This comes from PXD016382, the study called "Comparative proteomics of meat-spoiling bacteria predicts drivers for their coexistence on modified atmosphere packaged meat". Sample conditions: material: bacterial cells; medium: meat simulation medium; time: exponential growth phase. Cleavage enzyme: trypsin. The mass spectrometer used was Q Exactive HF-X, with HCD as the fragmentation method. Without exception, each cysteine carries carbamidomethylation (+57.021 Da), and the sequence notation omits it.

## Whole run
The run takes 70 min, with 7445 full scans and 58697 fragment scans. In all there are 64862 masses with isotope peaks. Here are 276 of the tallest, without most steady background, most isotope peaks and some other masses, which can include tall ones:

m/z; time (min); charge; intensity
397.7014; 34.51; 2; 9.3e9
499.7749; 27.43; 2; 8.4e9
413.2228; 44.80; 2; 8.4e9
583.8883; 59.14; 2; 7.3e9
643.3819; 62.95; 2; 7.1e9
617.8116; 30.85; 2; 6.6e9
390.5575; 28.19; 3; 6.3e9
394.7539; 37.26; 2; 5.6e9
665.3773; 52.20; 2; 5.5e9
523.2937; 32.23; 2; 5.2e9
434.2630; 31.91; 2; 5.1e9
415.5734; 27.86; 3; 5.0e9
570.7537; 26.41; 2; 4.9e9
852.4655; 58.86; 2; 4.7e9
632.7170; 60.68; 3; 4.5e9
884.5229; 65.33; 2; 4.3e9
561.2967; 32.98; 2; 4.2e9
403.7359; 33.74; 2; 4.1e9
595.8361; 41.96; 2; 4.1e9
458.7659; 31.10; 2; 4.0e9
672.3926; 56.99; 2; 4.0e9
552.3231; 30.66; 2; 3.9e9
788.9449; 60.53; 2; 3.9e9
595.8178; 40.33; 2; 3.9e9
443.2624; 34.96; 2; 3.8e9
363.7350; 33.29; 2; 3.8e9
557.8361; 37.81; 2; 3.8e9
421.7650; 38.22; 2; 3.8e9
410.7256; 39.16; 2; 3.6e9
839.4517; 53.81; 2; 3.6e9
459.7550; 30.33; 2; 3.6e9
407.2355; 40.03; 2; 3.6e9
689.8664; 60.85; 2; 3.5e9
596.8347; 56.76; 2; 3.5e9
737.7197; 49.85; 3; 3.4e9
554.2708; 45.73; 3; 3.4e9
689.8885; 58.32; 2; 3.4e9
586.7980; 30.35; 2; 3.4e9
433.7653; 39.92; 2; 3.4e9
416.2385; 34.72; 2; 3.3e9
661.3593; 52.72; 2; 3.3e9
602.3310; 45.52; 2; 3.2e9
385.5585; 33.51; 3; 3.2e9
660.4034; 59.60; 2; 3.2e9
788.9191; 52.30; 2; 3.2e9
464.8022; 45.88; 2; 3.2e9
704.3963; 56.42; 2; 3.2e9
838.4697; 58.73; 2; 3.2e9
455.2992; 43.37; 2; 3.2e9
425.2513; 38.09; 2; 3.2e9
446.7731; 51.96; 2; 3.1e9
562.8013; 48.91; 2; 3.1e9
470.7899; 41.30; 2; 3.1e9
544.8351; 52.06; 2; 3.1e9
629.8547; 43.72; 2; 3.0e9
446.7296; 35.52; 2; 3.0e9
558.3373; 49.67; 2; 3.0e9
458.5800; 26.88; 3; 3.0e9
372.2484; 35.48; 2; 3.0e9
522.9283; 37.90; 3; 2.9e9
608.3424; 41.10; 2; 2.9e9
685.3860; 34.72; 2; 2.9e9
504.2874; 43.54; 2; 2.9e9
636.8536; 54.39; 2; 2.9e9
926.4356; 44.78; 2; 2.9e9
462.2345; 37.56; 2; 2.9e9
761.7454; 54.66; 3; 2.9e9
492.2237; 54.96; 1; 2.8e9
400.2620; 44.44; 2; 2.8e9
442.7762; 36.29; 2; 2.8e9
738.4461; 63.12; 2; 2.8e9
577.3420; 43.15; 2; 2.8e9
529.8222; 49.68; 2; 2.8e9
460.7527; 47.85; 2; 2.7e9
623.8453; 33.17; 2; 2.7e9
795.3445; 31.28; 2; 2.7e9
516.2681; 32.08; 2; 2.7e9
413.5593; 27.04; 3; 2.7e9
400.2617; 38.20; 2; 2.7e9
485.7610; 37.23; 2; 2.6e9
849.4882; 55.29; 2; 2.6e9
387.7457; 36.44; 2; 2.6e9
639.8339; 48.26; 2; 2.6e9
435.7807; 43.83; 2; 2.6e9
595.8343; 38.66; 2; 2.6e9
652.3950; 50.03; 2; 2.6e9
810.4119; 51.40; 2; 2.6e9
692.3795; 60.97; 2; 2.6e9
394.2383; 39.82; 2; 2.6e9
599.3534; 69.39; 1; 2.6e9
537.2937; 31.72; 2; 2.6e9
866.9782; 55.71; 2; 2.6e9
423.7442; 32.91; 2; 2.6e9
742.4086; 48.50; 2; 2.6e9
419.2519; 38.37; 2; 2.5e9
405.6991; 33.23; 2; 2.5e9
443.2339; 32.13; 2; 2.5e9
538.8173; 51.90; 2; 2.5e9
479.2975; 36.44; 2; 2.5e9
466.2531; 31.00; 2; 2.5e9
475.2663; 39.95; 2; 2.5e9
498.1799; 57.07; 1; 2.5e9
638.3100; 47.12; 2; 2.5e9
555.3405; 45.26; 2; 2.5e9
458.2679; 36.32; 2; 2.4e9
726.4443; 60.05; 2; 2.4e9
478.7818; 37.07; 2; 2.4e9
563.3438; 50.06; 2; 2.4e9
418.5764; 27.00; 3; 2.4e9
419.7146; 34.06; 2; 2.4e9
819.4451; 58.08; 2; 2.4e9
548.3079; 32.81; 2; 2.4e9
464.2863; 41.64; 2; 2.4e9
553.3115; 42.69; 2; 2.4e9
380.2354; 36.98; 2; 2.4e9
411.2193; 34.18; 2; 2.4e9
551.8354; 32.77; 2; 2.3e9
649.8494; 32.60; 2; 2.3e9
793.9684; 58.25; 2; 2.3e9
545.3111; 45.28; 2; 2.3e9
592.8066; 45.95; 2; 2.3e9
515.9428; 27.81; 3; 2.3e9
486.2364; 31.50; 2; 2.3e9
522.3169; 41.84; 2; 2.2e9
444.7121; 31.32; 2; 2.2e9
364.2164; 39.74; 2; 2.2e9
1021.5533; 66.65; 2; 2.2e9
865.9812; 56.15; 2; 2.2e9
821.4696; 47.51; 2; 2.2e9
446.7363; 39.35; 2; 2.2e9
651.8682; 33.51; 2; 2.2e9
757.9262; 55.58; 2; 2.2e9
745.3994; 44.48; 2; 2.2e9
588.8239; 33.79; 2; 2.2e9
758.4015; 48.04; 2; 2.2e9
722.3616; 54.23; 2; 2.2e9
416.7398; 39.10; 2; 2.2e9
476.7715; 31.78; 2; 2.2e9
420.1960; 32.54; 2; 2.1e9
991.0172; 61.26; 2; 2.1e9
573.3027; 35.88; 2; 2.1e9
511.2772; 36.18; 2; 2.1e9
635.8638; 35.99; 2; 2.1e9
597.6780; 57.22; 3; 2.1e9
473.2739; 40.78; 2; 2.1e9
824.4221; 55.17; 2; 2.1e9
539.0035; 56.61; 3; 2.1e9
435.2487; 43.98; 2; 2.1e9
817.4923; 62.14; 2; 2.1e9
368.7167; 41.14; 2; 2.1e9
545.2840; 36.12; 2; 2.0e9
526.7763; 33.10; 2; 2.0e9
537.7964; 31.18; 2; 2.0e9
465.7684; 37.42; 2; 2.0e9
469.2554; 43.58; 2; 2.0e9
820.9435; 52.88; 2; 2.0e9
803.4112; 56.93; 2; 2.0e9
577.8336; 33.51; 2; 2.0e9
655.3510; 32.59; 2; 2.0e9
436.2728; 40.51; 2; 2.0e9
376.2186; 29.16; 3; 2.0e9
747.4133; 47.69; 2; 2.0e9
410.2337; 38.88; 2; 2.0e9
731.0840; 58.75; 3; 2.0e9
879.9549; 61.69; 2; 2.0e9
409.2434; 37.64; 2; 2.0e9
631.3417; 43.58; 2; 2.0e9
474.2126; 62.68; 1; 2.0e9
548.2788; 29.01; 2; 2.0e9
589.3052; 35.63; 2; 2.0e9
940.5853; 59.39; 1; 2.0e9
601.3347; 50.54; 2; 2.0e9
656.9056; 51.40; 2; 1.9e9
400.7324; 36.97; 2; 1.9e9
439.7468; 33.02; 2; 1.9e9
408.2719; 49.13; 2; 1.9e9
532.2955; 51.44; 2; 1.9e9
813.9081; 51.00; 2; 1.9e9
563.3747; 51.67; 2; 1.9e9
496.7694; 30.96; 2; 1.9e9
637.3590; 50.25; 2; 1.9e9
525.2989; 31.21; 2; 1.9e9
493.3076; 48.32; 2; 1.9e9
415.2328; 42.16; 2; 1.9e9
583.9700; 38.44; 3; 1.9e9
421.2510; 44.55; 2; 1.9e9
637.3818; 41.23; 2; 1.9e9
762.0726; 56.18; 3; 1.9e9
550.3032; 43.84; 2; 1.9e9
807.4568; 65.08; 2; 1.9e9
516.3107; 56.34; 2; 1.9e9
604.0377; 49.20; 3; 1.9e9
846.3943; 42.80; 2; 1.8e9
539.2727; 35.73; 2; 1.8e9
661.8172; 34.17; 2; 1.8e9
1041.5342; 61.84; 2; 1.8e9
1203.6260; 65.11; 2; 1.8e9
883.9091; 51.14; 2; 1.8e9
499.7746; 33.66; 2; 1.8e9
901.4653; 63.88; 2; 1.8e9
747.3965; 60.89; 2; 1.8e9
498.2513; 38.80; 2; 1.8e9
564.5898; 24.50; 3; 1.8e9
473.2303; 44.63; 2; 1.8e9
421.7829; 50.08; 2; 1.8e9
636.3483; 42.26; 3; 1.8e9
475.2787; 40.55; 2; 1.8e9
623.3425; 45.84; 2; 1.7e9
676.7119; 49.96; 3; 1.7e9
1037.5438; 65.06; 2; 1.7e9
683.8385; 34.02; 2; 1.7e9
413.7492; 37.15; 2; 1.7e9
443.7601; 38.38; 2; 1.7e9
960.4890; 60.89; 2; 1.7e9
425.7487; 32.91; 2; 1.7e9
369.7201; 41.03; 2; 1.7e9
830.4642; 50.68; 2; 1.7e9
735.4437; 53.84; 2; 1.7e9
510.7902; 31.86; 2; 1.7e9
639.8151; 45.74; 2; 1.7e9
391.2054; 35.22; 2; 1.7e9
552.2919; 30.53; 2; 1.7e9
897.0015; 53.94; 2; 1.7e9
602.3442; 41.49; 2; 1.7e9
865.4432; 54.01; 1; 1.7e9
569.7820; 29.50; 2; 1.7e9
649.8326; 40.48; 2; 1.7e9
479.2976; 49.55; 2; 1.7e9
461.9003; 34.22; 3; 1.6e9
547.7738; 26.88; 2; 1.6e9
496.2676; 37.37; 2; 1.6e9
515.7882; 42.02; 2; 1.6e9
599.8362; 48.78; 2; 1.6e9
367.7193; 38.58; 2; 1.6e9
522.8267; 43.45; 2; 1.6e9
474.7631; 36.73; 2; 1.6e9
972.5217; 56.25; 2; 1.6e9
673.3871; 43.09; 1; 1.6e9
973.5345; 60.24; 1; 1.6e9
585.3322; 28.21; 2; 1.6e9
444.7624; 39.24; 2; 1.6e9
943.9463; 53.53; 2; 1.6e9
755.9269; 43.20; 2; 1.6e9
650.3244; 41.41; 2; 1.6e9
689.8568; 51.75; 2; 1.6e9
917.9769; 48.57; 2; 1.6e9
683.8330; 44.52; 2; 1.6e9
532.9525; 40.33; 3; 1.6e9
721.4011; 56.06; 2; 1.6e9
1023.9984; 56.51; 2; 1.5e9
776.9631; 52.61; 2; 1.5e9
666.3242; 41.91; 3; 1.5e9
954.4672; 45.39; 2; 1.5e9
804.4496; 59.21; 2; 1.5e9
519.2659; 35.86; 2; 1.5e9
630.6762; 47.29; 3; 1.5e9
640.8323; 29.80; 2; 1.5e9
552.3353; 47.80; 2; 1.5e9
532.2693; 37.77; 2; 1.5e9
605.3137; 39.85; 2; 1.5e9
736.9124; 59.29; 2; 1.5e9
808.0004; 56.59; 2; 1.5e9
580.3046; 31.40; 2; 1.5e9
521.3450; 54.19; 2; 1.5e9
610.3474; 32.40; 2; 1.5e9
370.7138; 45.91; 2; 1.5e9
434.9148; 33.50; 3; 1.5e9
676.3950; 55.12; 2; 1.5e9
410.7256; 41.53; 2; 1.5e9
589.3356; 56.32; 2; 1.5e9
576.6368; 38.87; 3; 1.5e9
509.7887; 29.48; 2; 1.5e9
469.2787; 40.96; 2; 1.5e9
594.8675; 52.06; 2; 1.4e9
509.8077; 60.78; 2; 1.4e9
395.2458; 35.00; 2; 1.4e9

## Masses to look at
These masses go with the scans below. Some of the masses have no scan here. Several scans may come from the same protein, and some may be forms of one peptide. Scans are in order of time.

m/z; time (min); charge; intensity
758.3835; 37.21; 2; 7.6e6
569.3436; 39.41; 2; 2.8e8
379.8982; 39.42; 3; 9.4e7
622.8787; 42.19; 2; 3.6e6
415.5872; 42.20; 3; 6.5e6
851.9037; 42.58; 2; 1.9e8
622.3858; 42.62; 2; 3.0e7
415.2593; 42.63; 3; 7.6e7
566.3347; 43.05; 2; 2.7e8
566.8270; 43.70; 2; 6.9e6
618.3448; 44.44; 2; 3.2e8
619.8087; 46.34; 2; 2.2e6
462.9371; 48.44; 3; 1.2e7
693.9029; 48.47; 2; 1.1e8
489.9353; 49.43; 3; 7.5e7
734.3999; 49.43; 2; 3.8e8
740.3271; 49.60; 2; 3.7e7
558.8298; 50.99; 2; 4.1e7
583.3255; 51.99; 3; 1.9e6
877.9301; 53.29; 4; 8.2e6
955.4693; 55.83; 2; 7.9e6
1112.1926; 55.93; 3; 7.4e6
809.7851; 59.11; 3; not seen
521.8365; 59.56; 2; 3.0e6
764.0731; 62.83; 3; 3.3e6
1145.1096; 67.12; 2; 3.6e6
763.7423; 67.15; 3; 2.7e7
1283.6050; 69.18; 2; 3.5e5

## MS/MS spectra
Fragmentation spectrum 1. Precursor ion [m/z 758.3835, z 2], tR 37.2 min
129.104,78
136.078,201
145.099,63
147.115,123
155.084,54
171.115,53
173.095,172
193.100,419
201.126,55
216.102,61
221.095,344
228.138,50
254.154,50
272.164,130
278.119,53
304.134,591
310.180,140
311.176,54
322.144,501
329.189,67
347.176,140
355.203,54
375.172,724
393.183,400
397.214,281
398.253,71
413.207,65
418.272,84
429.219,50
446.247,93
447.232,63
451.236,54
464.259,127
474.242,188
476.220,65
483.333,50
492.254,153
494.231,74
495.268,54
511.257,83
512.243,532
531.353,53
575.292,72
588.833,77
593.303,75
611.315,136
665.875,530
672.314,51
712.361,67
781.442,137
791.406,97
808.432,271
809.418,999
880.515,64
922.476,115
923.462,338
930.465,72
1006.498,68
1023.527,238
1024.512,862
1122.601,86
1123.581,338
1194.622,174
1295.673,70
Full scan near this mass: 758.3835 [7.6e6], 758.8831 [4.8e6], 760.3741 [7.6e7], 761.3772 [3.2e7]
Labelled peaks: 147.115 y1 | 310.180 y2 | 397.214 y3 | 512.243 y4 | 611.315 y5 | 712.361 y6 | 809.418 y7 | 923.462 y8 | 1024.512 y9 | 1123.581 y10 | 1194.622 y11 | 1295.673 y12 | 221.095 b2 | 322.144 b3 | 393.183 b4 | 492.254 b5 | 593.303 b6 | 129.104 y1-H2O | 494.231 y4-H2O | 791.406 y7-H2O | 1006.498 y9-H2O | 304.134 b3-H2O | 375.172 b4-H2O | 474.242 b5-H2O | 575.292 b6-H2O | 193.100 a2 | 464.259 a5 | 145.099 TA-CO internal | 155.084 TA-H2O internal | 171.115 AV internal | 173.095 TA internal | 201.126 VT internal | 216.102 TN internal | 254.154 TAV-H2O internal | 272.164 TAV internal | 413.207 PTVN(+0.98) internal | 136.078 imm(Y)
Top hit: GYTAVTNPTVN(+0.98)SYK, 0.98
Protein: Glutamine synthetase (glnA, A0A1D2LWE1)

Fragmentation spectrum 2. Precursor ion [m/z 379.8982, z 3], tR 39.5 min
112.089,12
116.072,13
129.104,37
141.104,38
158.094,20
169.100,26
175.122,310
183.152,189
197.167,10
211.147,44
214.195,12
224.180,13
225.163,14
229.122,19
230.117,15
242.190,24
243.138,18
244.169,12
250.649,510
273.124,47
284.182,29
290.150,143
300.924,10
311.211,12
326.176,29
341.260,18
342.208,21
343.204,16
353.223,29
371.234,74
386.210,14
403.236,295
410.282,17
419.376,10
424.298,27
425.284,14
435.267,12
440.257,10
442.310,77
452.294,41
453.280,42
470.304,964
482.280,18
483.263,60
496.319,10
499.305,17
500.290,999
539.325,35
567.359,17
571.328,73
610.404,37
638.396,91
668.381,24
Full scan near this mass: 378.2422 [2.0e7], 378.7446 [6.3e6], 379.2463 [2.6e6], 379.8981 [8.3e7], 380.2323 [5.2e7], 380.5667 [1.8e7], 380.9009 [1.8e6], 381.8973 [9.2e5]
Labelled peaks: 175.122 y1 | 290.150 y2 | 403.236 y3 | 500.290 y4 | 250.649 y4^2 | 571.328 y5 | 668.381 y6 | 242.190 b2 | 371.234 b3 | 470.304 b4 | 567.359 b5 | 284.182 b5^2 | 638.396 b6 | 158.094 y1-NH3 | 273.124 y2-NH3 | 386.210 y3-NH3 | 482.280 y4-H2O | 483.263 y4-NH3 | 224.180 b2-H2O | 225.163 b2-NH3 | 353.223 b3-H2O | 452.294 b4-H2O | 453.280 b4-NH3 | 214.195 a2 | 442.310 a4 | 610.404 a6 | 141.104 PA-CO internal | 169.100 PA internal | 183.152 PI-CO internal | 211.147 PI internal | 229.122 EV internal | 243.138 LE internal | 326.176 EVP internal | 342.208 LEV internal | 112.089 imm(R-NH3)
Top hit: KLEVPAPIDR, 0.99
Protein: Glutamine synthetase (glnA, A0A1D2LWE1)

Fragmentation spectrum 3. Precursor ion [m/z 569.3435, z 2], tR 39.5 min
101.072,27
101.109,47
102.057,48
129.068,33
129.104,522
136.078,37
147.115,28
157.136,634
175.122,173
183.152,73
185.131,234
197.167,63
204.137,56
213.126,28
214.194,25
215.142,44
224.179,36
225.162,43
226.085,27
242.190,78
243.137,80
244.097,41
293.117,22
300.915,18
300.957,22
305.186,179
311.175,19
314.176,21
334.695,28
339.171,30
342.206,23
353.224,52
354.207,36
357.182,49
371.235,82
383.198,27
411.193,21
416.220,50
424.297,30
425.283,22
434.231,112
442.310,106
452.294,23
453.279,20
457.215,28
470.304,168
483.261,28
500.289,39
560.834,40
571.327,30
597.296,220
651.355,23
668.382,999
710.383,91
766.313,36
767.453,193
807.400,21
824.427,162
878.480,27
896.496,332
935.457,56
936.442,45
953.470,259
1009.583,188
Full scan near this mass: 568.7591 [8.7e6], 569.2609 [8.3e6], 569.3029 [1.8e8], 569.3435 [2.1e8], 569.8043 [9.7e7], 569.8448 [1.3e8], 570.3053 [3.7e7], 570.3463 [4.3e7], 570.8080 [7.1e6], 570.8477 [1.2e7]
The same neutral mass as scan 2, in a different charge state and at about the same time. The peaks in common include that scan's b2, b3, b4, y1, y4, y5 and y6.
Labelled peaks: 175.122 y1 | 500.289 y4 | 571.327 y5 | 668.382 y6 | 334.695 y6^2 | 767.453 y7 | 896.496 y8 | 1009.583 y9 | 242.190 b2 | 371.235 b3 | 470.304 b4 | 483.261 y4-NH3 | 651.355 y6-NH3 | 878.480 y8-H2O | 224.179 b2-H2O | 225.162 b2-NH3 | 353.224 b3-H2O | 354.207 b3-NH3 | 452.294 b4-H2O | 453.279 b4-NH3 | 101.109 a1 | 214.194 a2 | 442.310 a4 | 560.834 precursor-NH3^2 | 215.142 LE-CO internal | 243.137 LE internal | 342.206 LEV internal | 102.057 imm(E)
Top hit: KLEVPAPIDR, 0.99
Protein: Glutamine synthetase (glnA, A0A1D2LWE1)

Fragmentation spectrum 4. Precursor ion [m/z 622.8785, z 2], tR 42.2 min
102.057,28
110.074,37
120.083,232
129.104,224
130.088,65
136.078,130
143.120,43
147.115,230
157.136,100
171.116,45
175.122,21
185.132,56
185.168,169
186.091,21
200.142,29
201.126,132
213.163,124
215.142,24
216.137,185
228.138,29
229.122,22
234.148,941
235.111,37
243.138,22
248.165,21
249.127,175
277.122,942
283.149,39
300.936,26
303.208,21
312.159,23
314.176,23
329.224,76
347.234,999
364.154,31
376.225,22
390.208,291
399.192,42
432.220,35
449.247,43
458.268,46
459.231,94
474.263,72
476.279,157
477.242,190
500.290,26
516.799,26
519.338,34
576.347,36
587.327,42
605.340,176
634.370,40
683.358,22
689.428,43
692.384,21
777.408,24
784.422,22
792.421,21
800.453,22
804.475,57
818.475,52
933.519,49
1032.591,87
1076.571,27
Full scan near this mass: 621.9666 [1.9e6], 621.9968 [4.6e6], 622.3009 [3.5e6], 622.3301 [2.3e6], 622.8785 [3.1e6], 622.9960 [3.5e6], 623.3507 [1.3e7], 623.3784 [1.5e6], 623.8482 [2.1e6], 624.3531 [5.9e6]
Labelled peaks: 147.115 y1 | 519.338 y4 | 634.370 y5 | 804.475 y7 | 933.519 y8 | 1032.591 y9 | 516.799 y9^2 | 213.163 b2 | 129.104 y1-H2O | 130.088 y1-NH3 | 185.168 a2 | 102.057 imm(E)
Top hit: VIVEGIN(+0.98)MIKK, 0.85
Protein: Large ribosomal subunit protein uL24 (rplX, A0A1D2JVC5)

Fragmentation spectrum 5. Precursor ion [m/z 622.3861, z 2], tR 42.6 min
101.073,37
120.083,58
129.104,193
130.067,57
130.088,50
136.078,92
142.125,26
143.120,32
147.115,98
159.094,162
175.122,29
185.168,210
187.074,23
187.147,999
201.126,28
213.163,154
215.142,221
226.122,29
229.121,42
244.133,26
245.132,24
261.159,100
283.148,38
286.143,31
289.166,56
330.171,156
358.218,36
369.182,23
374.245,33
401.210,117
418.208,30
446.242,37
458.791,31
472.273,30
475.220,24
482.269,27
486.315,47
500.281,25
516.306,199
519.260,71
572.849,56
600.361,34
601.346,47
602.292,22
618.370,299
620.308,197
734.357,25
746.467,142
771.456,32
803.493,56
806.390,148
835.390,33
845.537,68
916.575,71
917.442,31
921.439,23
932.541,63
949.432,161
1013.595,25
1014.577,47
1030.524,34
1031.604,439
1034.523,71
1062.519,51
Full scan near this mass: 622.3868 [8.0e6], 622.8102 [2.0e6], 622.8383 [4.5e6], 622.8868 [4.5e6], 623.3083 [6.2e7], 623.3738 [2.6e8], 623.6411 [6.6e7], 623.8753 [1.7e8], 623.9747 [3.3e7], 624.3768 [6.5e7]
Relative to scan 4, the neutral mass is about 0.98 Da lighter. Recurring here: scan 4's b2 and y1. Moved by the same mass, divided by the ion's charge: that scan's y7 to 803.493, y8 to 932.541, y9 to 1031.604, y9^2 to 516.306.
Labelled peaks: 147.115 y1 | 746.467 y6 | 803.493 y7 | 932.541 y8 | 1031.604 y9 | 516.306 y9^2 | 572.849 y10^2 | 213.163 b2 | 129.104 y1-H2O | 130.088 y1-NH3 | 1013.595 y9-H2O | 1014.577 y9-NH3 | 185.168 a2 | 286.143 VEG internal
Top hit: VIVEGINMIKK, 0.99
Protein: Large ribosomal subunit protein uL24 (rplX, A0A1D2JVC5)
Probably mixed in: YTRPEMGNIWTTENR/3 at m/z 623.31, with 175.122 y1 | 289.166 y2 | 418.208 y3 | 519.260 y4 | 620.308 y5 | 806.390 y6 | 835.390 b7 | 949.432 b8 | 1062.519 b9

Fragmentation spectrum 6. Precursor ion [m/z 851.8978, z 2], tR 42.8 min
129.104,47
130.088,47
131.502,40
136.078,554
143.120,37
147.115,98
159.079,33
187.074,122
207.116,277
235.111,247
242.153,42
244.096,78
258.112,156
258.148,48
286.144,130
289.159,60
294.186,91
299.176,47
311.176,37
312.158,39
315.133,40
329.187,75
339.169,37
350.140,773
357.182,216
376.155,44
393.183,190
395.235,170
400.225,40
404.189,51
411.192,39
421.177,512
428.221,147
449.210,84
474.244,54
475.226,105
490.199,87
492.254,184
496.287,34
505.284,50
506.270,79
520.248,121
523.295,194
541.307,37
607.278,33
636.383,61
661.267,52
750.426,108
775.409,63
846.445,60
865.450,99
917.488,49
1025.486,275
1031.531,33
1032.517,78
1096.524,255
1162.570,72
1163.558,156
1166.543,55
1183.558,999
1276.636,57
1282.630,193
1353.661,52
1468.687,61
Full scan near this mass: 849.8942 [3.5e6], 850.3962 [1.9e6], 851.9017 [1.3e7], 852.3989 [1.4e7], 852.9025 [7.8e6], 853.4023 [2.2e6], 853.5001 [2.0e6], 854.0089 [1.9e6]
Labelled peaks: 147.115 y1 | 294.186 y2 | 395.235 y3 | 523.295 y4 | 636.383 y5 | 750.426 y6 | 865.450 y7 | 1025.486 y8 | 1096.524 y9 | 1183.558 y10 | 1282.630 y11 | 1353.661 y12 | 1468.687 y13 | 235.111 b2 | 350.140 b3 | 421.177 b4 | 520.248 b5 | 607.278 b6 | 129.104 y1-H2O | 130.088 y1-NH3 | 505.284 y4-H2O | 506.270 y4-NH3 | 207.116 a2 | 393.183 a4 | 492.254 a5 | 159.079 SA internal | 187.074 AD internal | 242.153 IQ internal | 258.112 ADA internal | 258.148 AVS internal | 286.144 DAV internal | 329.187 AVSA internal | 357.182 ADAV internal | 136.078 imm(Y)
Top hit: YADAVSACDNIQTFK, 0.90
Protein: Glutamine synthetase (glnA, A0A1D2LWE1)

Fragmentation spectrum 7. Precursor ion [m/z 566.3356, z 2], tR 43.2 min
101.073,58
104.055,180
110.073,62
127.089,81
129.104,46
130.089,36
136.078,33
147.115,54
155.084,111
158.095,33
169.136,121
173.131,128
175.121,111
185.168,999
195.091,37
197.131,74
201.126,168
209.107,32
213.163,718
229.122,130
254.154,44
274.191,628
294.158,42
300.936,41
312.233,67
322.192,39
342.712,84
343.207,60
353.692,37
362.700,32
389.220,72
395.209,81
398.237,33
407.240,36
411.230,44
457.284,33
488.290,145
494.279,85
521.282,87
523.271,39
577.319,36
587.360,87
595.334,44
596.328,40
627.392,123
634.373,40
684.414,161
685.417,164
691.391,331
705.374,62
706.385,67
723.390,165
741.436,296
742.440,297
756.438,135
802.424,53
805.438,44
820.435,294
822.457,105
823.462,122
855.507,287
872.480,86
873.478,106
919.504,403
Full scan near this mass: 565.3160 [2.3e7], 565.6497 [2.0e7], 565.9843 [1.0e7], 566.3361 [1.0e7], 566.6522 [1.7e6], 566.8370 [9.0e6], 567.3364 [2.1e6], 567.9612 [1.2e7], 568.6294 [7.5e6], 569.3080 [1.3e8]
Compared with scan 5, the neutral mass is about 112.10 Da lighter. The peaks in common include scan 5's b2 and y1. Shifted by that mass: scan 5's y6 to 634.373 (y5 here), y7 to 691.391 (y6 here), y8 to 820.435 (y7 here), y9 to 919.504 (y8 here).
Labelled peaks: 147.115 y1 | 407.240 y3 | 521.282 y4 | 634.373 y5 | 691.391 y6 | 820.435 y7 | 919.504 y8 | 213.163 b2 | 312.233 b3 | 129.104 y1-H2O | 130.089 y1-NH3 | 457.284 y4-CH4SO | 627.392 y6-CH4SO | 756.438 y7-CH4SO | 802.424 y7-H2O | 855.507 y8-CH4SO | 185.168 a2 | 104.055 imm(M)
Top hit: VIVEGINM(+15.99)IK, 0.99
Protein: Large ribosomal subunit protein uL24 (rplX, A0A1D2JVC5)
Probably mixed in: TVGHVTQVMGPVVDVR/3 at m/z 565.32, with 175.121 y1 | 201.126 b2 | 274.191 y2 | 389.220 y3 | 395.209 b4 | 488.290 y4 | 494.279 b5 | 587.360 y5 | 684.414 y6 | 723.390 b7 | 741.436 y7 | 822.457 b8 | 872.480 y8

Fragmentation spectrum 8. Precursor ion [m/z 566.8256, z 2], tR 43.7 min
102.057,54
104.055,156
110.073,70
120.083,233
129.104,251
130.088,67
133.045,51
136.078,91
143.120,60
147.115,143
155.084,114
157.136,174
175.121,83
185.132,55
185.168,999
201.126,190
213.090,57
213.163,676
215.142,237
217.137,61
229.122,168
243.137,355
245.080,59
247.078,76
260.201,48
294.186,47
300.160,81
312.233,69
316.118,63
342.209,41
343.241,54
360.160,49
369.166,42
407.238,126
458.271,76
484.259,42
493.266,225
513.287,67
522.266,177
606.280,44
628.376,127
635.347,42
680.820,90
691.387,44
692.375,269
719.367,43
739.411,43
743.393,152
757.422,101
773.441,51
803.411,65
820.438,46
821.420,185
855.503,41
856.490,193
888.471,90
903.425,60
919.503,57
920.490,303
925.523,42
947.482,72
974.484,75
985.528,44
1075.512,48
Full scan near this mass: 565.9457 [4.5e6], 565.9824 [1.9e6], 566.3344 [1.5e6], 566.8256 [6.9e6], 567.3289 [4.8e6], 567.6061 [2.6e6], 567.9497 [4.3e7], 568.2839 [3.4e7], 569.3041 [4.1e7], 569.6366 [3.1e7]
Relative to scan 7, the neutral mass is about 0.98 Da heavier. Shared peaks include that scan's b2, b3, y1 and y3. Shifted by that mass: scan 7's y4 to 522.266, y5 to 635.347, y6 to 692.375, y7 to 821.420, y8 to 920.490.
Labelled peaks: 147.115 y1 | 260.201 y2 | 407.238 y3 | 522.266 y4 | 635.347 y5 | 692.375 y6 | 821.420 y7 | 920.490 y8 | 213.163 b2 | 312.233 b3 | 129.104 y1-H2O | 130.088 y1-NH3 | 343.241 y3-CH4SO | 458.271 y4-CH4SO | 628.376 y6-CH4SO | 757.422 y7-CH4SO | 803.411 y7-H2O | 856.490 y8-CH4SO | 185.168 a2 | 201.126 VE-CO internal | 229.122 VE internal | 300.160 EGI internal | 342.209 IVE internal | 102.057 imm(E) | 104.055 imm(M)
Top hit: VIVEGIN(+0.98)M(+15.99)IK, 0.99
Protein: Large ribosomal subunit protein uL24 (rplX, A0A1D2JVC5)

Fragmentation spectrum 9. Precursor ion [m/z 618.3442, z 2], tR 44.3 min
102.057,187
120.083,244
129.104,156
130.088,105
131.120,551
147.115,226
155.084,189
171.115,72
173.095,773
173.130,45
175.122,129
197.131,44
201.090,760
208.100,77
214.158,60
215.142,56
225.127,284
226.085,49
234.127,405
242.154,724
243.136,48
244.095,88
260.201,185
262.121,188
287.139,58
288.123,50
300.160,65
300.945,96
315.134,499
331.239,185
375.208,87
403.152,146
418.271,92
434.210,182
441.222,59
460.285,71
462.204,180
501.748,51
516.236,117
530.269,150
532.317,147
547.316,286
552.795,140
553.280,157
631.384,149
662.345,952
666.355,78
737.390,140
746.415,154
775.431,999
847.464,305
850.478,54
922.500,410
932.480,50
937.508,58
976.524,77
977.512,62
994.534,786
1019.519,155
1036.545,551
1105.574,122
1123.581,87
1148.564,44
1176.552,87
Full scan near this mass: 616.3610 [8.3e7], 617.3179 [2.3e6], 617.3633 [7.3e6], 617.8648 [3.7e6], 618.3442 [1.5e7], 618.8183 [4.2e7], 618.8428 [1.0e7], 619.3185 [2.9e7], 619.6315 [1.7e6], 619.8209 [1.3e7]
Labelled peaks: 147.115 y1 | 260.201 y2 | 418.271 y4 | 532.317 y5 | 631.384 y6 | 746.415 y7 | 847.464 y8 | 994.534 y9 | 242.154 b2 | 129.104 y1-H2O | 130.088 y1-NH3 | 976.524 y9-H2O | 977.512 y9-NH3 | 1105.574 y10-NH3 | 552.795 y10-H2O^2 | 225.127 b2-NH3 | 214.158 a2 | 120.083 imm(F)
Top hit: LQFTDVNGTIK, 0.99
Protein: Glutamine synthetase (glnA, A0A1D2LWE1)
Probably mixed in: AENFIDSEALK/2 at m/z 618.82, with 201.090 b2 | 315.134 b3 | 331.239 y3 | 460.285 y4 | 462.204 b4 | 547.316 y5 | 662.345 y6 | 775.431 y7 | 922.500 y8 | 1036.545 y9

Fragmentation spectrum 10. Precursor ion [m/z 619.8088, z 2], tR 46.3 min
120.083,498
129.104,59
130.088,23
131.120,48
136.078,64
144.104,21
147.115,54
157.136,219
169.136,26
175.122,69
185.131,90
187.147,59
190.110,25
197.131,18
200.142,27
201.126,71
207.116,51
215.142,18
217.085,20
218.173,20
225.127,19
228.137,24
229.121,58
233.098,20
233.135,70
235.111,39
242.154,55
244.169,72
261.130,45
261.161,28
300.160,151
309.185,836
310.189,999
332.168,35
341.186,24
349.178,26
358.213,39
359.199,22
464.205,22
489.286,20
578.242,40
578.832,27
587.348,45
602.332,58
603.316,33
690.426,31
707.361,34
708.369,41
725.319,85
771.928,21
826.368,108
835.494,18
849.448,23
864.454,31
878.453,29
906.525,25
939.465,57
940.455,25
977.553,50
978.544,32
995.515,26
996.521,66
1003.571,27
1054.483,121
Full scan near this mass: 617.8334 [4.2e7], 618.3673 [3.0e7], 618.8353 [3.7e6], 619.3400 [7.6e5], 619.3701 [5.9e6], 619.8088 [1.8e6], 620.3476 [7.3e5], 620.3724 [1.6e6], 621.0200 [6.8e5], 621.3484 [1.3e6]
Labelled peaks: 147.115 y1 | 349.178 y3 | 464.205 y4 | 725.319 y6 | 826.368 y7 | 1054.483 y9 | 185.131 b2 | 300.160 b3 | 129.104 y1-H2O | 130.088 y1-NH3 | 157.136 a2 | 120.083 imm(F)
Top hit: ALDLTFNDSDK, 0.99
Protein: Shikimate kinase (aroK, A0A1D2KQ33)

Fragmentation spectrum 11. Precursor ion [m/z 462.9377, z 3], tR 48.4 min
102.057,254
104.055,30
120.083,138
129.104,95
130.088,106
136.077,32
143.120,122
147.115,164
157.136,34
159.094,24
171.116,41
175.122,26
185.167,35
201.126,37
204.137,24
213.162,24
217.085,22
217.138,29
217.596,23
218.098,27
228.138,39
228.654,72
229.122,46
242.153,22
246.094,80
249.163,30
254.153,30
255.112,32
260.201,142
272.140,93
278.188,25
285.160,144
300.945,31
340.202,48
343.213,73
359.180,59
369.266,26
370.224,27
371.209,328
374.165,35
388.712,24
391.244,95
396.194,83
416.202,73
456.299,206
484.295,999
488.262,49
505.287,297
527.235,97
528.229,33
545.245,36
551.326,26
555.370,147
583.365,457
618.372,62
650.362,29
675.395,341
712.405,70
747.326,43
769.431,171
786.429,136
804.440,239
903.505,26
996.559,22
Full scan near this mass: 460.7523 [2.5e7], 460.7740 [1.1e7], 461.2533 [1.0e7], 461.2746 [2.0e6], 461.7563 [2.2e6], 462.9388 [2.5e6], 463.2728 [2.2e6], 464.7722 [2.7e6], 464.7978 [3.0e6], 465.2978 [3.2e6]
Labelled peaks: 147.115 y1 | 260.201 y2 | 391.244 y3 | 505.287 y4 | 618.372 y5 | 675.395 y6 | 804.440 y7 | 903.505 y8 | 272.140 b2 | 371.209 b3 | 484.295 b4 | 583.365 b5 | 712.405 b6 | 769.431 b7 | 996.559 b9 | 129.104 y1-H2O | 130.088 y1-NH3 | 488.262 y4-NH3 | 786.429 y7-H2O | 255.112 b2-NH3 | 343.213 a3 | 456.299 a4 | 555.370 a5 | 143.120 GI-CO internal | 171.116 GI internal | 185.167 VI-CO internal | 201.126 VE-CO internal | 213.162 VI internal | 218.098 NM-CO internal | 228.138 IN internal | 229.122 VE internal | 246.094 NM internal | 285.160 GIN internal | 359.180 INM internal | 369.266 RVI internal | 416.202 GINM internal | 102.057 imm(E) | 104.055 imm(M)
Top hit: DRVIVEGINMIK, 0.99
Protein: Large ribosomal subunit protein uL24 (rplX, A0A1D2JVC5)

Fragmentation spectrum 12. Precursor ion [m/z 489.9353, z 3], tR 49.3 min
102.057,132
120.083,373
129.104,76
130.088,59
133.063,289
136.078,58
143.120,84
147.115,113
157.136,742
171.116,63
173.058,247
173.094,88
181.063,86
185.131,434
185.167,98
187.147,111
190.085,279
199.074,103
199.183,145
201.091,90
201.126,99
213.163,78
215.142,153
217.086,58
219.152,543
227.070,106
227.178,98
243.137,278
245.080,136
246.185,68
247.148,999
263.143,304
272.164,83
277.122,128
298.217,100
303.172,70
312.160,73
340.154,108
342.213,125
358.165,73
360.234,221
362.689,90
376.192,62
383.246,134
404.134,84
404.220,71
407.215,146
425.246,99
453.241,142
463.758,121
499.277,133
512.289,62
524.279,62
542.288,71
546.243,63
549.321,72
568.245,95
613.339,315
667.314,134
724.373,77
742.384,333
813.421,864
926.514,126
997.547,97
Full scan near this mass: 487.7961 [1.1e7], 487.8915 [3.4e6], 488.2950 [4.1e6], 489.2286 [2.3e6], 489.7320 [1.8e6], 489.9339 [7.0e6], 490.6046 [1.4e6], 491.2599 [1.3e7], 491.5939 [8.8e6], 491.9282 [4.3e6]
Labelled peaks: 147.115 y1 | 246.185 y2 | 383.246 y3 | 512.289 y4 | 613.339 y5 | 742.384 y6 | 813.421 y7 | 407.215 y7^2 | 926.514 y8 | 463.758 y8^2 | 997.547 y9 | 499.277 y9^2 | 245.080 b2 | 358.165 b3 | 542.288 b5 | 129.104 y1-H2O | 130.088 y1-NH3 | 724.373 y6-H2O | 362.689 y6-H2O^2 | 227.070 b2-H2O | 340.154 b3-H2O | 453.241 b4-H2O | 524.279 b5-H2O | 102.057 a1 | 217.086 a2 | 298.217 LLA internal
Top hit: EDLLAIAETEHVK, 0.99
Protein: Glutamine synthetase (glnA, A0A1D2LWE1)

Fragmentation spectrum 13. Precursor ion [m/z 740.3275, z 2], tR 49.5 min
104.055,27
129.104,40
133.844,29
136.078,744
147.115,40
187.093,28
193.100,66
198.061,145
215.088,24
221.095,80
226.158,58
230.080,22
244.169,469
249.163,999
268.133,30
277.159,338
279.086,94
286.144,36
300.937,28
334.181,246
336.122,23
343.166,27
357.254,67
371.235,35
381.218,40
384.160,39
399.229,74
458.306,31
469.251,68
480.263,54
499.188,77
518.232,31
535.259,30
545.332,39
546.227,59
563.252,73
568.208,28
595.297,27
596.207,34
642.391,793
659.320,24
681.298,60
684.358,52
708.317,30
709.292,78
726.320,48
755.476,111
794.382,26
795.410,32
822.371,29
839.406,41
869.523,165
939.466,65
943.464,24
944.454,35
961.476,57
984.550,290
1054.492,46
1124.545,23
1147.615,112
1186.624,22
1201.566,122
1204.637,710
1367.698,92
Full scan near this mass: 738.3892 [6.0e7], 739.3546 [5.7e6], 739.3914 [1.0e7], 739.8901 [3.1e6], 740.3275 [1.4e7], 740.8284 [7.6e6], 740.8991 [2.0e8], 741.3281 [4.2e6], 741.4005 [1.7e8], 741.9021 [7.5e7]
Labelled peaks: 480.263 y4 | 595.297 y5 | 795.410 y7 | 939.466 y9 | 1054.492 y10 | 1201.566 y11 | 279.086 b2 | 215.088 b2-CH4SO | 104.055 imm(M)
Top hit: M(+15.99)MFDGSSIDGFTR, 0.60; or MM(+15.99)FDGSSIDGFTR, 0.30
Protein: Glutamine synthetase (glnA, A0A1D2LWE1)
Probably mixed in: IYGYDNLPSTLPK/2 at m/z 740.90, with 147.115 y1 | 244.169 y2 | 277.159 b2 | 334.181 b3 | 357.254 y3 | 458.306 y4 | 642.391 y6 | 726.320 b6 | 755.476 y7 | 839.406 b7 | 869.523 y8 | 984.550 y9 | 1124.545 b10 | 1147.615 y10 | 1204.637 y11 | 1367.698 y12

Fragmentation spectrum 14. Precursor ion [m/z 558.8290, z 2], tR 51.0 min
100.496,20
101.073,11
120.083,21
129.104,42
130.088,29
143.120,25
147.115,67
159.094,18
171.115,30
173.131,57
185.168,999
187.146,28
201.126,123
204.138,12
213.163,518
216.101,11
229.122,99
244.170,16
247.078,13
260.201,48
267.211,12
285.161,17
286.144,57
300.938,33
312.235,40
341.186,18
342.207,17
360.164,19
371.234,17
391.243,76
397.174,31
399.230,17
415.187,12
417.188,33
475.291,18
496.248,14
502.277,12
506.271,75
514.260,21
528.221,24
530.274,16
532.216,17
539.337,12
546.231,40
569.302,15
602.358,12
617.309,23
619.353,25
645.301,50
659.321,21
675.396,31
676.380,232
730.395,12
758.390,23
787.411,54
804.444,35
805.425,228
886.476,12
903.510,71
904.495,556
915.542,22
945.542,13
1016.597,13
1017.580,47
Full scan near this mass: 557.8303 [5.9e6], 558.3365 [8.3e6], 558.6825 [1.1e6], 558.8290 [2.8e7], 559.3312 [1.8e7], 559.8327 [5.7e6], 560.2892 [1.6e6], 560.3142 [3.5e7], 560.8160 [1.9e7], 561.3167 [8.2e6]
Relative to scan 8, this peptide measures about 15.99 Da lighter. Shared peaks include that scan's b2, b3, y1 and y2. Moved by the same mass: that scan's y3 to 391.243, y4 to 506.271, y5 to 619.353, y6 to 676.380, y7 to 805.425.
Labelled peaks: 147.115 y1 | 260.201 y2 | 391.243 y3 | 506.271 y4 | 619.353 y5 | 676.380 y6 | 805.425 y7 | 904.495 y8 | 1017.580 y9 | 213.163 b2 | 312.235 b3 | 129.104 y1-H2O | 130.088 y1-NH3 | 787.411 y7-H2O | 886.476 y8-H2O | 185.168 a2 | 143.120 GI-CO internal | 171.115 GI internal | 201.126 VE-CO internal | 229.122 VE internal | 247.078 N(+0.98)M internal | 286.144 VEG internal | 342.207 IVE internal | 360.164 IN(+0.98)M internal | 399.230 IVEG internal | 415.187 EGIN(+0.98) internal | 417.188 GIN(+0.98)M internal
Top hit: VIVEGIN(+0.98)MIK, 0.99
Protein: Large ribosomal subunit protein uL24 (rplX, A0A1D2JVC5)

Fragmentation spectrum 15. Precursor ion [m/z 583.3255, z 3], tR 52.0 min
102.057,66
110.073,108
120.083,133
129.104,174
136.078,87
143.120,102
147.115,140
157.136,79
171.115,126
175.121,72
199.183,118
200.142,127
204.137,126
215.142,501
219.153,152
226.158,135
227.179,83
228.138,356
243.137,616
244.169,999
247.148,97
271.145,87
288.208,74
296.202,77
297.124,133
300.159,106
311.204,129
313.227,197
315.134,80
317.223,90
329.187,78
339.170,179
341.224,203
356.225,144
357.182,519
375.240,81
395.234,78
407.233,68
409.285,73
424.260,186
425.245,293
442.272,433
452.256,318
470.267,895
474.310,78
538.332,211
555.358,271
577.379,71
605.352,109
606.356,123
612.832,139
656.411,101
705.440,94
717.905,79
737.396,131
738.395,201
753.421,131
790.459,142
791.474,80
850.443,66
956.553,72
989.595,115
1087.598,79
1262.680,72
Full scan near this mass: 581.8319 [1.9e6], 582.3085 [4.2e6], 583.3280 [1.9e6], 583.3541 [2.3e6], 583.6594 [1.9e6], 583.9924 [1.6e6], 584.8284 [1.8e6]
Labelled peaks: 147.115 y1 | 244.169 y2 | 656.411 y6 | 956.553 y9 | 1087.598 y10 | 612.832 y11^2 | 717.905 y13^2 | 753.421 y14^2 | 243.137 b2 | 129.104 y1-H2O | 226.158 y2-H2O | 470.267 y9-NH3^2 | 215.142 a2 | 102.057 imm(E) | 110.073 imm(H)
Top hit: IEAPIHMSNVALLDPK, 0.90
Protein: Large ribosomal subunit protein uL24 (rplX, A0A1D2JVC5)

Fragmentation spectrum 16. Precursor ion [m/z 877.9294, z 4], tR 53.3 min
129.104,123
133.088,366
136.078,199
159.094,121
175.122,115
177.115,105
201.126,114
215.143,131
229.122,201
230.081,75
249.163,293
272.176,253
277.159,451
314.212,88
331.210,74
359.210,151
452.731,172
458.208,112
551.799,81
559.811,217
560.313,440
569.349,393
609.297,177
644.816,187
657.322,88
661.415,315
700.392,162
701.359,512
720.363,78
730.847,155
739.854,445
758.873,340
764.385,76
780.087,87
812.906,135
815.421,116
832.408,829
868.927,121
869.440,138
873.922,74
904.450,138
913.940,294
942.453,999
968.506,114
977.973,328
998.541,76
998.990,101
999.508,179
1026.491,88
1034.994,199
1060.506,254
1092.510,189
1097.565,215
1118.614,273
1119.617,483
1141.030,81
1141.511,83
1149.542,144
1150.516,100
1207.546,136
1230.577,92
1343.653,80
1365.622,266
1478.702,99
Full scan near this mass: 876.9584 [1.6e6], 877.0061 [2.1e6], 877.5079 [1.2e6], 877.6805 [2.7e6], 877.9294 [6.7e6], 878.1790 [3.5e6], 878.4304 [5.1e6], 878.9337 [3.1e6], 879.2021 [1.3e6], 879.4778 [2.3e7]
Labelled peaks: 175.122 y1 | 904.450 y7 | 452.731 y7^2 | 609.297 y10^2 | 644.816 y11^2 | 701.359 y12^2 | 758.873 y13^2 | 832.408 y14^2 | 913.940 y15^2 | 942.453 y16^2 | 977.973 y17^2 | 1034.994 y18^2 | 1092.510 y19^2 | 229.122 b2 | 1097.565 b10 | 720.363 b13^2 | 812.906 b15^2 | 201.126 a2 | 215.143 TL internal | 230.081 ND internal | 136.078 imm(Y)
Top hit: LDENGKPTLELNDNAGYFDLAPTDLGENCRR at M+1, 0.99
Protein: Glutamine synthetase (glnA, A0A1D2LWE1)

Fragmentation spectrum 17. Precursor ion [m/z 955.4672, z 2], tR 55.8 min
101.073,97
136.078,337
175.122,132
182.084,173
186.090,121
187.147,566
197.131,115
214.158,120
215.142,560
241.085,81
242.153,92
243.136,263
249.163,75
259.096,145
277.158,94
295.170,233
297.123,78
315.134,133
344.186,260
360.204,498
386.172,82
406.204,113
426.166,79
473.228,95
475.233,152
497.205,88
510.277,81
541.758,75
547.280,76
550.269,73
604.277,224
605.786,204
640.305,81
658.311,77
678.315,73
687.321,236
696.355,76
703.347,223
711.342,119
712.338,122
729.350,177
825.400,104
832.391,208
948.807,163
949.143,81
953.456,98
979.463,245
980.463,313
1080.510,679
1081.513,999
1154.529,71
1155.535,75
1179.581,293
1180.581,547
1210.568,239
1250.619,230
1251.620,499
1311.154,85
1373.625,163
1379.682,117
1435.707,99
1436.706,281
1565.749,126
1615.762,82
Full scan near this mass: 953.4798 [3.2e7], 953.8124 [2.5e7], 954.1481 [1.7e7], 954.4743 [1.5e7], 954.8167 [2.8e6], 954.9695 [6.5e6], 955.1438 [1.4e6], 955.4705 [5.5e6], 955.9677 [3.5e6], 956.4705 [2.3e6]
Labelled peaks: 182.084 y1 | 295.170 y2 | 510.277 b5 | 696.355 b6 | 825.400 b7 | 953.456 b8 | 541.758 b9^2 | 1210.568 b10 | 605.786 b10^2 | 1373.625 b11 | 687.321 b11^2 | 1615.762 b13 | 277.158 y2-H2O | 406.204 y3-H2O | 678.315 b11-H2O^2 | 101.073 imm(Q) | 136.078 imm(Y)
Top hit: TTVHAWEQEQYLELY, 0.99
Protein: Glutamine synthetase (glnA, A0A1D2LWE1)
Probably mixed in: TLEEGQAVTFEVEDGQR/2 at m/z 954.47, with 175.122 y1 | 215.142 b2 | 344.186 b3 | 360.204 y3 | 473.228 b4 | 475.233 y4 | 604.277 y5 | 658.311 b6 | 703.347 y6 | 729.350 b7 | 832.391 y7 | 979.463 y8 | 1080.510 y9 | 1179.581 y10 | 1250.619 y11 | 1435.707 y13

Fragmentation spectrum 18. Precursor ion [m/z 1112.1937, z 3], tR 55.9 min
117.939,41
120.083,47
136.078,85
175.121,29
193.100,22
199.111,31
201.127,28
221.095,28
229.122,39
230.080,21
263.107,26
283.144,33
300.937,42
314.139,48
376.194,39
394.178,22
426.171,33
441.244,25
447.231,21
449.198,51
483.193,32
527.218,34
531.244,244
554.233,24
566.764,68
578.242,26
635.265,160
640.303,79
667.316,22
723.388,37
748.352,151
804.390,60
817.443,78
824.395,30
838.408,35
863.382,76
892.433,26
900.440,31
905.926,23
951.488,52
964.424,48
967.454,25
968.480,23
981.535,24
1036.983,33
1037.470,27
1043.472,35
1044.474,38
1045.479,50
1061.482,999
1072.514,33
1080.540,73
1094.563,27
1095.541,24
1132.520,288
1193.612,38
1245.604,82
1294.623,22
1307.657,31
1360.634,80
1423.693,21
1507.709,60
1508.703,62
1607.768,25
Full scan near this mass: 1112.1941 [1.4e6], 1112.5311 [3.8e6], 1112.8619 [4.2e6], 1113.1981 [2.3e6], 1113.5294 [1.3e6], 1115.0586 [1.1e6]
Labelled peaks: 175.121 y1 | 449.198 y3 | 578.242 y4 | 635.265 y5 | 748.352 y6 | 863.382 y7 | 964.424 y8 | 1061.482 y9 | 531.244 y9^2 | 1132.520 y10 | 566.764 y10^2 | 1245.604 y11 | 1360.634 y12 | 1507.709 y13 | 229.122 b2 | 640.303 b6 | 838.408 b8 | 951.488 b9 | 1080.540 b10 | 1193.612 b11 | 1307.657 b12 | 1607.768 b15 | 804.390 b15^2 | 1045.479 b19^2 | 1043.472 y9-H2O | 824.395 b16-NH3^2 | 905.926 b17-NH3^2 | 1036.983 b19-NH3^2 | 201.127 a2 | 193.100 GY-CO internal | 199.111 PT internal | 221.095 GY internal | 230.080 ND internal | 263.107 FD internal | 283.144 N(-17.03)GK internal | 314.139 PTD internal | 376.194 FDL internal | 426.171 YFD internal | 441.244 PTLE internal | 447.231 FDLA internal | 483.193 GYFD internal | 120.083 imm(F) | 136.078 imm(Y) | 1044.474 y9-H2O M+1 | 1508.703 y13 M+1
Top hit: LDEN(-17.03)GKPTLELNDNAGYFDLAPTDLGENCR, 0.70
Protein: Glutamine synthetase (glnA, A0A1D2LWE1), if the peptide is right

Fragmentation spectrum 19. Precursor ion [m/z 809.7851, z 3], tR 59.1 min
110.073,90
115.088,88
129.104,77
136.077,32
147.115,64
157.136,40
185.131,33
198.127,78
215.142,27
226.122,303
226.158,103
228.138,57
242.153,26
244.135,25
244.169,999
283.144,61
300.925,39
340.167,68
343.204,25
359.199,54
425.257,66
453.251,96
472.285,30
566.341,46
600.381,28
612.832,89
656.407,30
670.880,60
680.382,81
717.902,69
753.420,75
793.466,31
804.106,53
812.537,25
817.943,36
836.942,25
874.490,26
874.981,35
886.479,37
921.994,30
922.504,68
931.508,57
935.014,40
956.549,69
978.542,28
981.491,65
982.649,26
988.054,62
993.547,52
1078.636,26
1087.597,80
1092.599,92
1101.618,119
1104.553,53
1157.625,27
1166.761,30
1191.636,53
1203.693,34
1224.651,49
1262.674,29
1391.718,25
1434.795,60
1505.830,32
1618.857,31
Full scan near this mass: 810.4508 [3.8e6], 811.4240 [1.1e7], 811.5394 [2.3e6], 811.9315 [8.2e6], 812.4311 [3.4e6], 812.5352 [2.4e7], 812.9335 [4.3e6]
Compared with scan 15, the neutral mass is about 679.38 Da heavier. The peaks in common include that scan's y1, y2, y6, y9, y10, y11^2, y13^2 and y14^2. Shifted by that mass: scan 15's b2 to 922.504 (b9 here).
Labelled peaks: 147.115 y1 | 244.169 y2 | 359.199 y3 | 472.285 y4 | 656.407 y6 | 956.549 y9 | 1087.597 y10 | 1224.651 y11 | 612.832 y11^2 | 1434.795 y13 | 717.902 y13^2 | 1505.830 y14 | 753.420 y14^2 | 817.943 y15^2 | 874.490 y16^2 | 931.508 y17^2 | 988.054 y18^2 | 1101.618 y21^2 | 226.122 b2 | 283.144 b3 | 340.167 b4 | 453.251 b5 | 566.341 b6 | 680.382 b7 | 793.466 b8 | 922.504 b9 | 993.547 b10 | 1203.693 b12 | 670.880 b13^2 | 836.942 b16^2 | 886.479 b17^2 | 921.994 b18^2 | 978.542 b19^2 | 1092.599 b21^2 | 129.104 y1-H2O | 226.158 y2-H2O | 198.127 a2 | 425.257 a5 | 804.106 precursor-NH3^3 | 157.136 AL-CO internal | 185.131 AL internal | 228.138 LN internal | 110.073 imm(H)
Top hit: PQGGILNIEAPIHMSNVALLDPK, 0.99
Protein: Large ribosomal subunit protein uL24 (rplX, A0A1D2JVC5)

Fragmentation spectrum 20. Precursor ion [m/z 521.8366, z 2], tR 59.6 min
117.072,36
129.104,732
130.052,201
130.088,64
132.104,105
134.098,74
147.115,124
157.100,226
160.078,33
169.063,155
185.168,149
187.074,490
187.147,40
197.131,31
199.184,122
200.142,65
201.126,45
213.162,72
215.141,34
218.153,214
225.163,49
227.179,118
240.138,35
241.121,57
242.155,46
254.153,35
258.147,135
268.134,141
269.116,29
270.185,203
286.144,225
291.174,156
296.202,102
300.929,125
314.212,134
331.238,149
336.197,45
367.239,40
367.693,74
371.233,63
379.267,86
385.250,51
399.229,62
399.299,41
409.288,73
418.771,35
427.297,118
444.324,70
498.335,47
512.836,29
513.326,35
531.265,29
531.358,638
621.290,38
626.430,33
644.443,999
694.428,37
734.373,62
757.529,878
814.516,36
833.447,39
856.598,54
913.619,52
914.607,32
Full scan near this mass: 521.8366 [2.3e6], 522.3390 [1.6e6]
Labelled peaks: 147.115 y1 | 218.153 y2 | 331.238 y3 | 444.324 y4 | 531.358 y5 | 644.443 y6 | 757.529 y7 | 379.267 y7^2 | 856.598 y8 | 913.619 y9 | 187.074 b2 | 286.144 b3 | 399.229 b4 | 129.104 y1-H2O | 130.088 y1-NH3 | 200.142 y2-H2O | 201.126 y2-NH3 | 314.212 y3-NH3 | 427.297 y4-NH3 | 626.430 y6-H2O | 169.063 b2-H2O | 268.134 b3-H2O | 269.116 b3-NH3 | 694.428 b7-H2O | 258.147 a3 | 371.233 a4 | 513.326 precursor-NH3^2 | 157.100 GV internal | 185.168 VI-CO internal | 199.184 IL-CO internal | 213.162 VI internal | 227.179 IL internal | 270.185 GVI internal | 385.250 SIIA internal
Top hit: Q(+0.98)GVILSIIAK, 0.99
Protein: Large ribosomal subunit protein uL24 (rplX, A0A1D2JVC5)

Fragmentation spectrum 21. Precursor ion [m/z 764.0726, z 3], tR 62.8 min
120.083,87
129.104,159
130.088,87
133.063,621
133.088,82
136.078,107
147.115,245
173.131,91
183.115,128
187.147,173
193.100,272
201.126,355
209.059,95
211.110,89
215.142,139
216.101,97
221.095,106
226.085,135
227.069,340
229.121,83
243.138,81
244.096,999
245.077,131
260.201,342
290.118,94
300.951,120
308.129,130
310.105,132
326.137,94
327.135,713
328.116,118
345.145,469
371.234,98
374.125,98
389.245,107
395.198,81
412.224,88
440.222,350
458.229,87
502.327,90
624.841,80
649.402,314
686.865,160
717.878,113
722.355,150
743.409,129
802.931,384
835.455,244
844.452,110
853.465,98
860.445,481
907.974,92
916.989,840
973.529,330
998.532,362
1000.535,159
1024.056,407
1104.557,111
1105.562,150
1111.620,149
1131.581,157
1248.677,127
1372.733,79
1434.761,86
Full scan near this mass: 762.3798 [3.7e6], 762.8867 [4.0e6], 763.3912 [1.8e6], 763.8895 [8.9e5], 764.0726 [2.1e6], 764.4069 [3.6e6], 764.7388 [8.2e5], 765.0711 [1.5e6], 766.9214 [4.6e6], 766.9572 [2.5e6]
Labelled peaks: 147.115 y1 | 260.201 y2 | 389.245 y3 | 502.327 y4 | 649.402 y5 | 998.532 y8 | 1111.620 y9 | 1248.677 y10 | 624.841 y10^2 | 717.878 y12^2 | 802.931 y14^2 | 860.445 y15^2 | 916.989 y16^2 | 973.529 y17^2 | 1024.056 y18^2 | 244.096 b2 | 345.145 b3 | 458.229 b4 | 129.104 y1-H2O | 130.088 y1-NH3 | 371.234 y3-H2O | 226.085 b2-H2O | 227.069 b2-NH3 | 327.135 b3-H2O | 328.116 b3-NH3 | 440.222 b4-H2O | 216.101 a2 | 187.147 TI-CO internal | 201.126 ID-CO internal | 215.142 TI internal | 229.121 ID internal | 243.138 LE internal | 120.083 imm(F) | 136.078 imm(Y)
Top hit: DQTIIDGLGEHIYAN(+0.98)FLELK, 0.98
Protein: Glutamine synthetase (glnA, A0A1D2LWE1)

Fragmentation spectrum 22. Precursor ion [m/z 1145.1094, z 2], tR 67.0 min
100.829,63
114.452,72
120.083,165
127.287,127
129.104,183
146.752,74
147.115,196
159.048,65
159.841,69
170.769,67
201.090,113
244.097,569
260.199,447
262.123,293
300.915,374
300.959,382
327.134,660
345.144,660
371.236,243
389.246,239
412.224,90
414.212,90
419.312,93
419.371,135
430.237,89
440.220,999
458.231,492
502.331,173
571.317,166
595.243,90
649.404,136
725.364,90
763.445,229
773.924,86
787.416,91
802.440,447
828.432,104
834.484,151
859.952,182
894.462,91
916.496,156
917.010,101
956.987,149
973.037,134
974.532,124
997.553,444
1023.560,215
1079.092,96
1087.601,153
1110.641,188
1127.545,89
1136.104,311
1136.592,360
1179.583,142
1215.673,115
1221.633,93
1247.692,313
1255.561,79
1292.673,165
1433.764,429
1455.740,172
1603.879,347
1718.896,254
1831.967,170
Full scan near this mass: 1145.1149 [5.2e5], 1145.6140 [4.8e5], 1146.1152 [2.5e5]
Compared with scan 21, this peptide measures about 0.99 Da lighter. Shared peaks include scan 21's b2, b3, b4, y1, y2, y3, y4 and y5. Moved by the same mass, divided by the ion's charge: scan 21's y8 to 997.553, y9 to 1110.641, y10 to 1247.692, y14^2 to 802.440, y15^2 to 859.952.
Labelled peaks: 147.115 y1 | 260.199 y2 | 389.246 y3 | 502.331 y4 | 649.404 y5 | 763.445 y6 | 834.484 y7 | 997.553 y8 | 1110.641 y9 | 1247.692 y10 | 1433.764 y12 | 773.924 y13^2 | 1603.879 y14 | 802.440 y14^2 | 1718.896 y15 | 859.952 y15^2 | 1831.967 y16 | 916.496 y16^2 | 973.037 y17^2 | 1023.560 y18^2 | 1087.601 y19^2 | 244.097 b2 | 345.144 b3 | 458.231 b4 | 571.317 b5 | 1179.583 b11 | 1292.673 b12 | 1455.740 b13 | 129.104 y1-H2O | 371.236 y3-H2O | 1079.092 y19-NH3^2 | 327.134 b3-H2O | 440.220 b4-H2O | 725.364 b7-H2O | 430.237 a4 | 1136.104 precursor-H2O^2 | 1136.592 precursor-NH3^2 | 262.123 NF internal | 120.083 imm(F)
Top hit: DQTIIDGLGEHIYANFLELK, 0.99
Protein: Glutamine synthetase (glnA, A0A1D2LWE1)

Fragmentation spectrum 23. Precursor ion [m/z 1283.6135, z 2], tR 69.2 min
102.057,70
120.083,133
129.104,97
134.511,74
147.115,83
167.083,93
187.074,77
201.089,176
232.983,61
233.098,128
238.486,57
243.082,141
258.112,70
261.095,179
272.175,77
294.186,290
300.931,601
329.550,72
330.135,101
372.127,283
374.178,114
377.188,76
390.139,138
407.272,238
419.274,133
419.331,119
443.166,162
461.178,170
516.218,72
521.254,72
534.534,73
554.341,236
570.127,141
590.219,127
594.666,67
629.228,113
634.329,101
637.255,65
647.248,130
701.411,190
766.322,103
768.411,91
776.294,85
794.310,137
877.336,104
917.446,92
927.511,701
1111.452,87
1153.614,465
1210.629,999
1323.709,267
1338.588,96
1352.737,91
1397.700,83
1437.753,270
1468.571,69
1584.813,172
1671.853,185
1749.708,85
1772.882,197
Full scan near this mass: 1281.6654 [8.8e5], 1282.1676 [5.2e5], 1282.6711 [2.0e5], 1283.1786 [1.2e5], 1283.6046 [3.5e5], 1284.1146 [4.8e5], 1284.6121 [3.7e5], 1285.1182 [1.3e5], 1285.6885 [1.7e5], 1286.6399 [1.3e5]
Labelled peaks: 147.115 y1 | 294.186 y2 | 407.272 y3 | 554.341 y4 | 701.411 y5 | 927.511 y7 | 1153.614 y9 | 1210.629 y10 | 1323.709 y11 | 1437.753 y12 | 1584.813 y13 | 1671.853 y14 | 1772.882 y15 | 261.095 b2 | 390.139 b3 | 461.178 b4 | 590.219 b5 | 647.248 b6 | 794.310 b7 | 129.104 y1-H2O | 243.082 b2-H2O | 372.127 b3-H2O | 443.166 b4-H2O | 629.228 b6-H2O | 776.294 b7-H2O | 877.336 b8-H2O | 1111.452 b10-H2O | 1338.588 b12-H2O | 102.057 a1 | 233.098 a2 | 766.322 a7 | 187.074 EG internal | 201.089 EA internal | 258.112 AEG internal | 330.135 EAE internal | 374.178 PEF internal | 634.329 PEFFL internal | 120.083 imm(F)
Top hit: EMEAEGFTSFNLGPEPEFFLFK, 0.99
Protein: Glutamine synthetase (glnA, A0A1D2LWE1)

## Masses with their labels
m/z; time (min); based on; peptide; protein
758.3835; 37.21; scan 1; GYTAVTNPTVN(+0.98)SYK; glnA
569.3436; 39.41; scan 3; KLEVPAPIDR; glnA
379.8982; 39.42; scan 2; KLEVPAPIDR; glnA
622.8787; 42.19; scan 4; VIVEGIN(+0.98)MIKK; rplX
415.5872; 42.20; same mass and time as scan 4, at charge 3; VIVEGIN(+0.98)MIKK; rplX
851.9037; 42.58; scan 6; YADAVSACDNIQTFK; glnA
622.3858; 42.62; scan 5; VIVEGINMIKK; rplX
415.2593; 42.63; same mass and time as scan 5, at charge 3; VIVEGINMIKK; rplX
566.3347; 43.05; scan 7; VIVEGINM(+15.99)IK; rplX
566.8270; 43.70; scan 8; VIVEGIN(+0.98)M(+15.99)IK; rplX
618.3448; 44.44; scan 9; LQFTDVNGTIK; glnA
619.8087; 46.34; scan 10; ALDLTFNDSDK; aroK
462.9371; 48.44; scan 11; DRVIVEGINMIK; rplX
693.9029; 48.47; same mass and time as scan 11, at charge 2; DRVIVEGINMIK; rplX
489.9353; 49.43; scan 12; EDLLAIAETEHVK; glnA
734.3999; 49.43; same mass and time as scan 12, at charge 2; EDLLAIAETEHVK; glnA
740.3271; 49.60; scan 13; M(+15.99)MFDGSSIDGFTR (site uncertain); glnA
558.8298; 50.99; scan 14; VIVEGIN(+0.98)MIK; rplX
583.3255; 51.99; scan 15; IEAPIHMSNVALLDPK; rplX
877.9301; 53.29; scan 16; LDENGKPTLELNDNAGYFDLAPTDLGENCRR at M+1; glnA
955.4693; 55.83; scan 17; TTVHAWEQEQYLELY; glnA
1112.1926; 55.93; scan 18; LDEN(-17.03)GKPTLELNDNAGYFDLAPTDLGENCR (uncertain); glnA, if the peptide is right
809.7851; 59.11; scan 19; PQGGILNIEAPIHMSNVALLDPK; rplX
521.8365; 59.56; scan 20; Q(+0.98)GVILSIIAK; rplX
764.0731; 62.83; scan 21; DQTIIDGLGEHIYAN(+0.98)FLELK; glnA
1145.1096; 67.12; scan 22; DQTIIDGLGEHIYANFLELK; glnA
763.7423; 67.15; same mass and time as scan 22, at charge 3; DQTIIDGLGEHIYANFLELK; glnA
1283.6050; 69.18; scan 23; EMEAEGFTSFNLGPEPEFFLFK; glnA

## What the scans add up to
- Scans 1, 2, 3, 6, 9, 12, 13, 16, 17, 21, 22 and 23: 10 peptides of Glutamine synthetase (glnA, A0A1D2LWE1). These scans cover residues 6-18, 22-32, 49-61, 117-169, 200-214, 283-296, 360-369, 401-420 and 429-443 of its 443 residues. Scan 18 may belong here too.
- Scans 4, 5, 7, 8, 11, 14, 15, 19 and 20: 6 peptides of Large ribosomal subunit protein uL24 (rplX, A0A1D2JVC5). These scans cover residues 20-29, 31-43 and 52-74 of its 102 residues.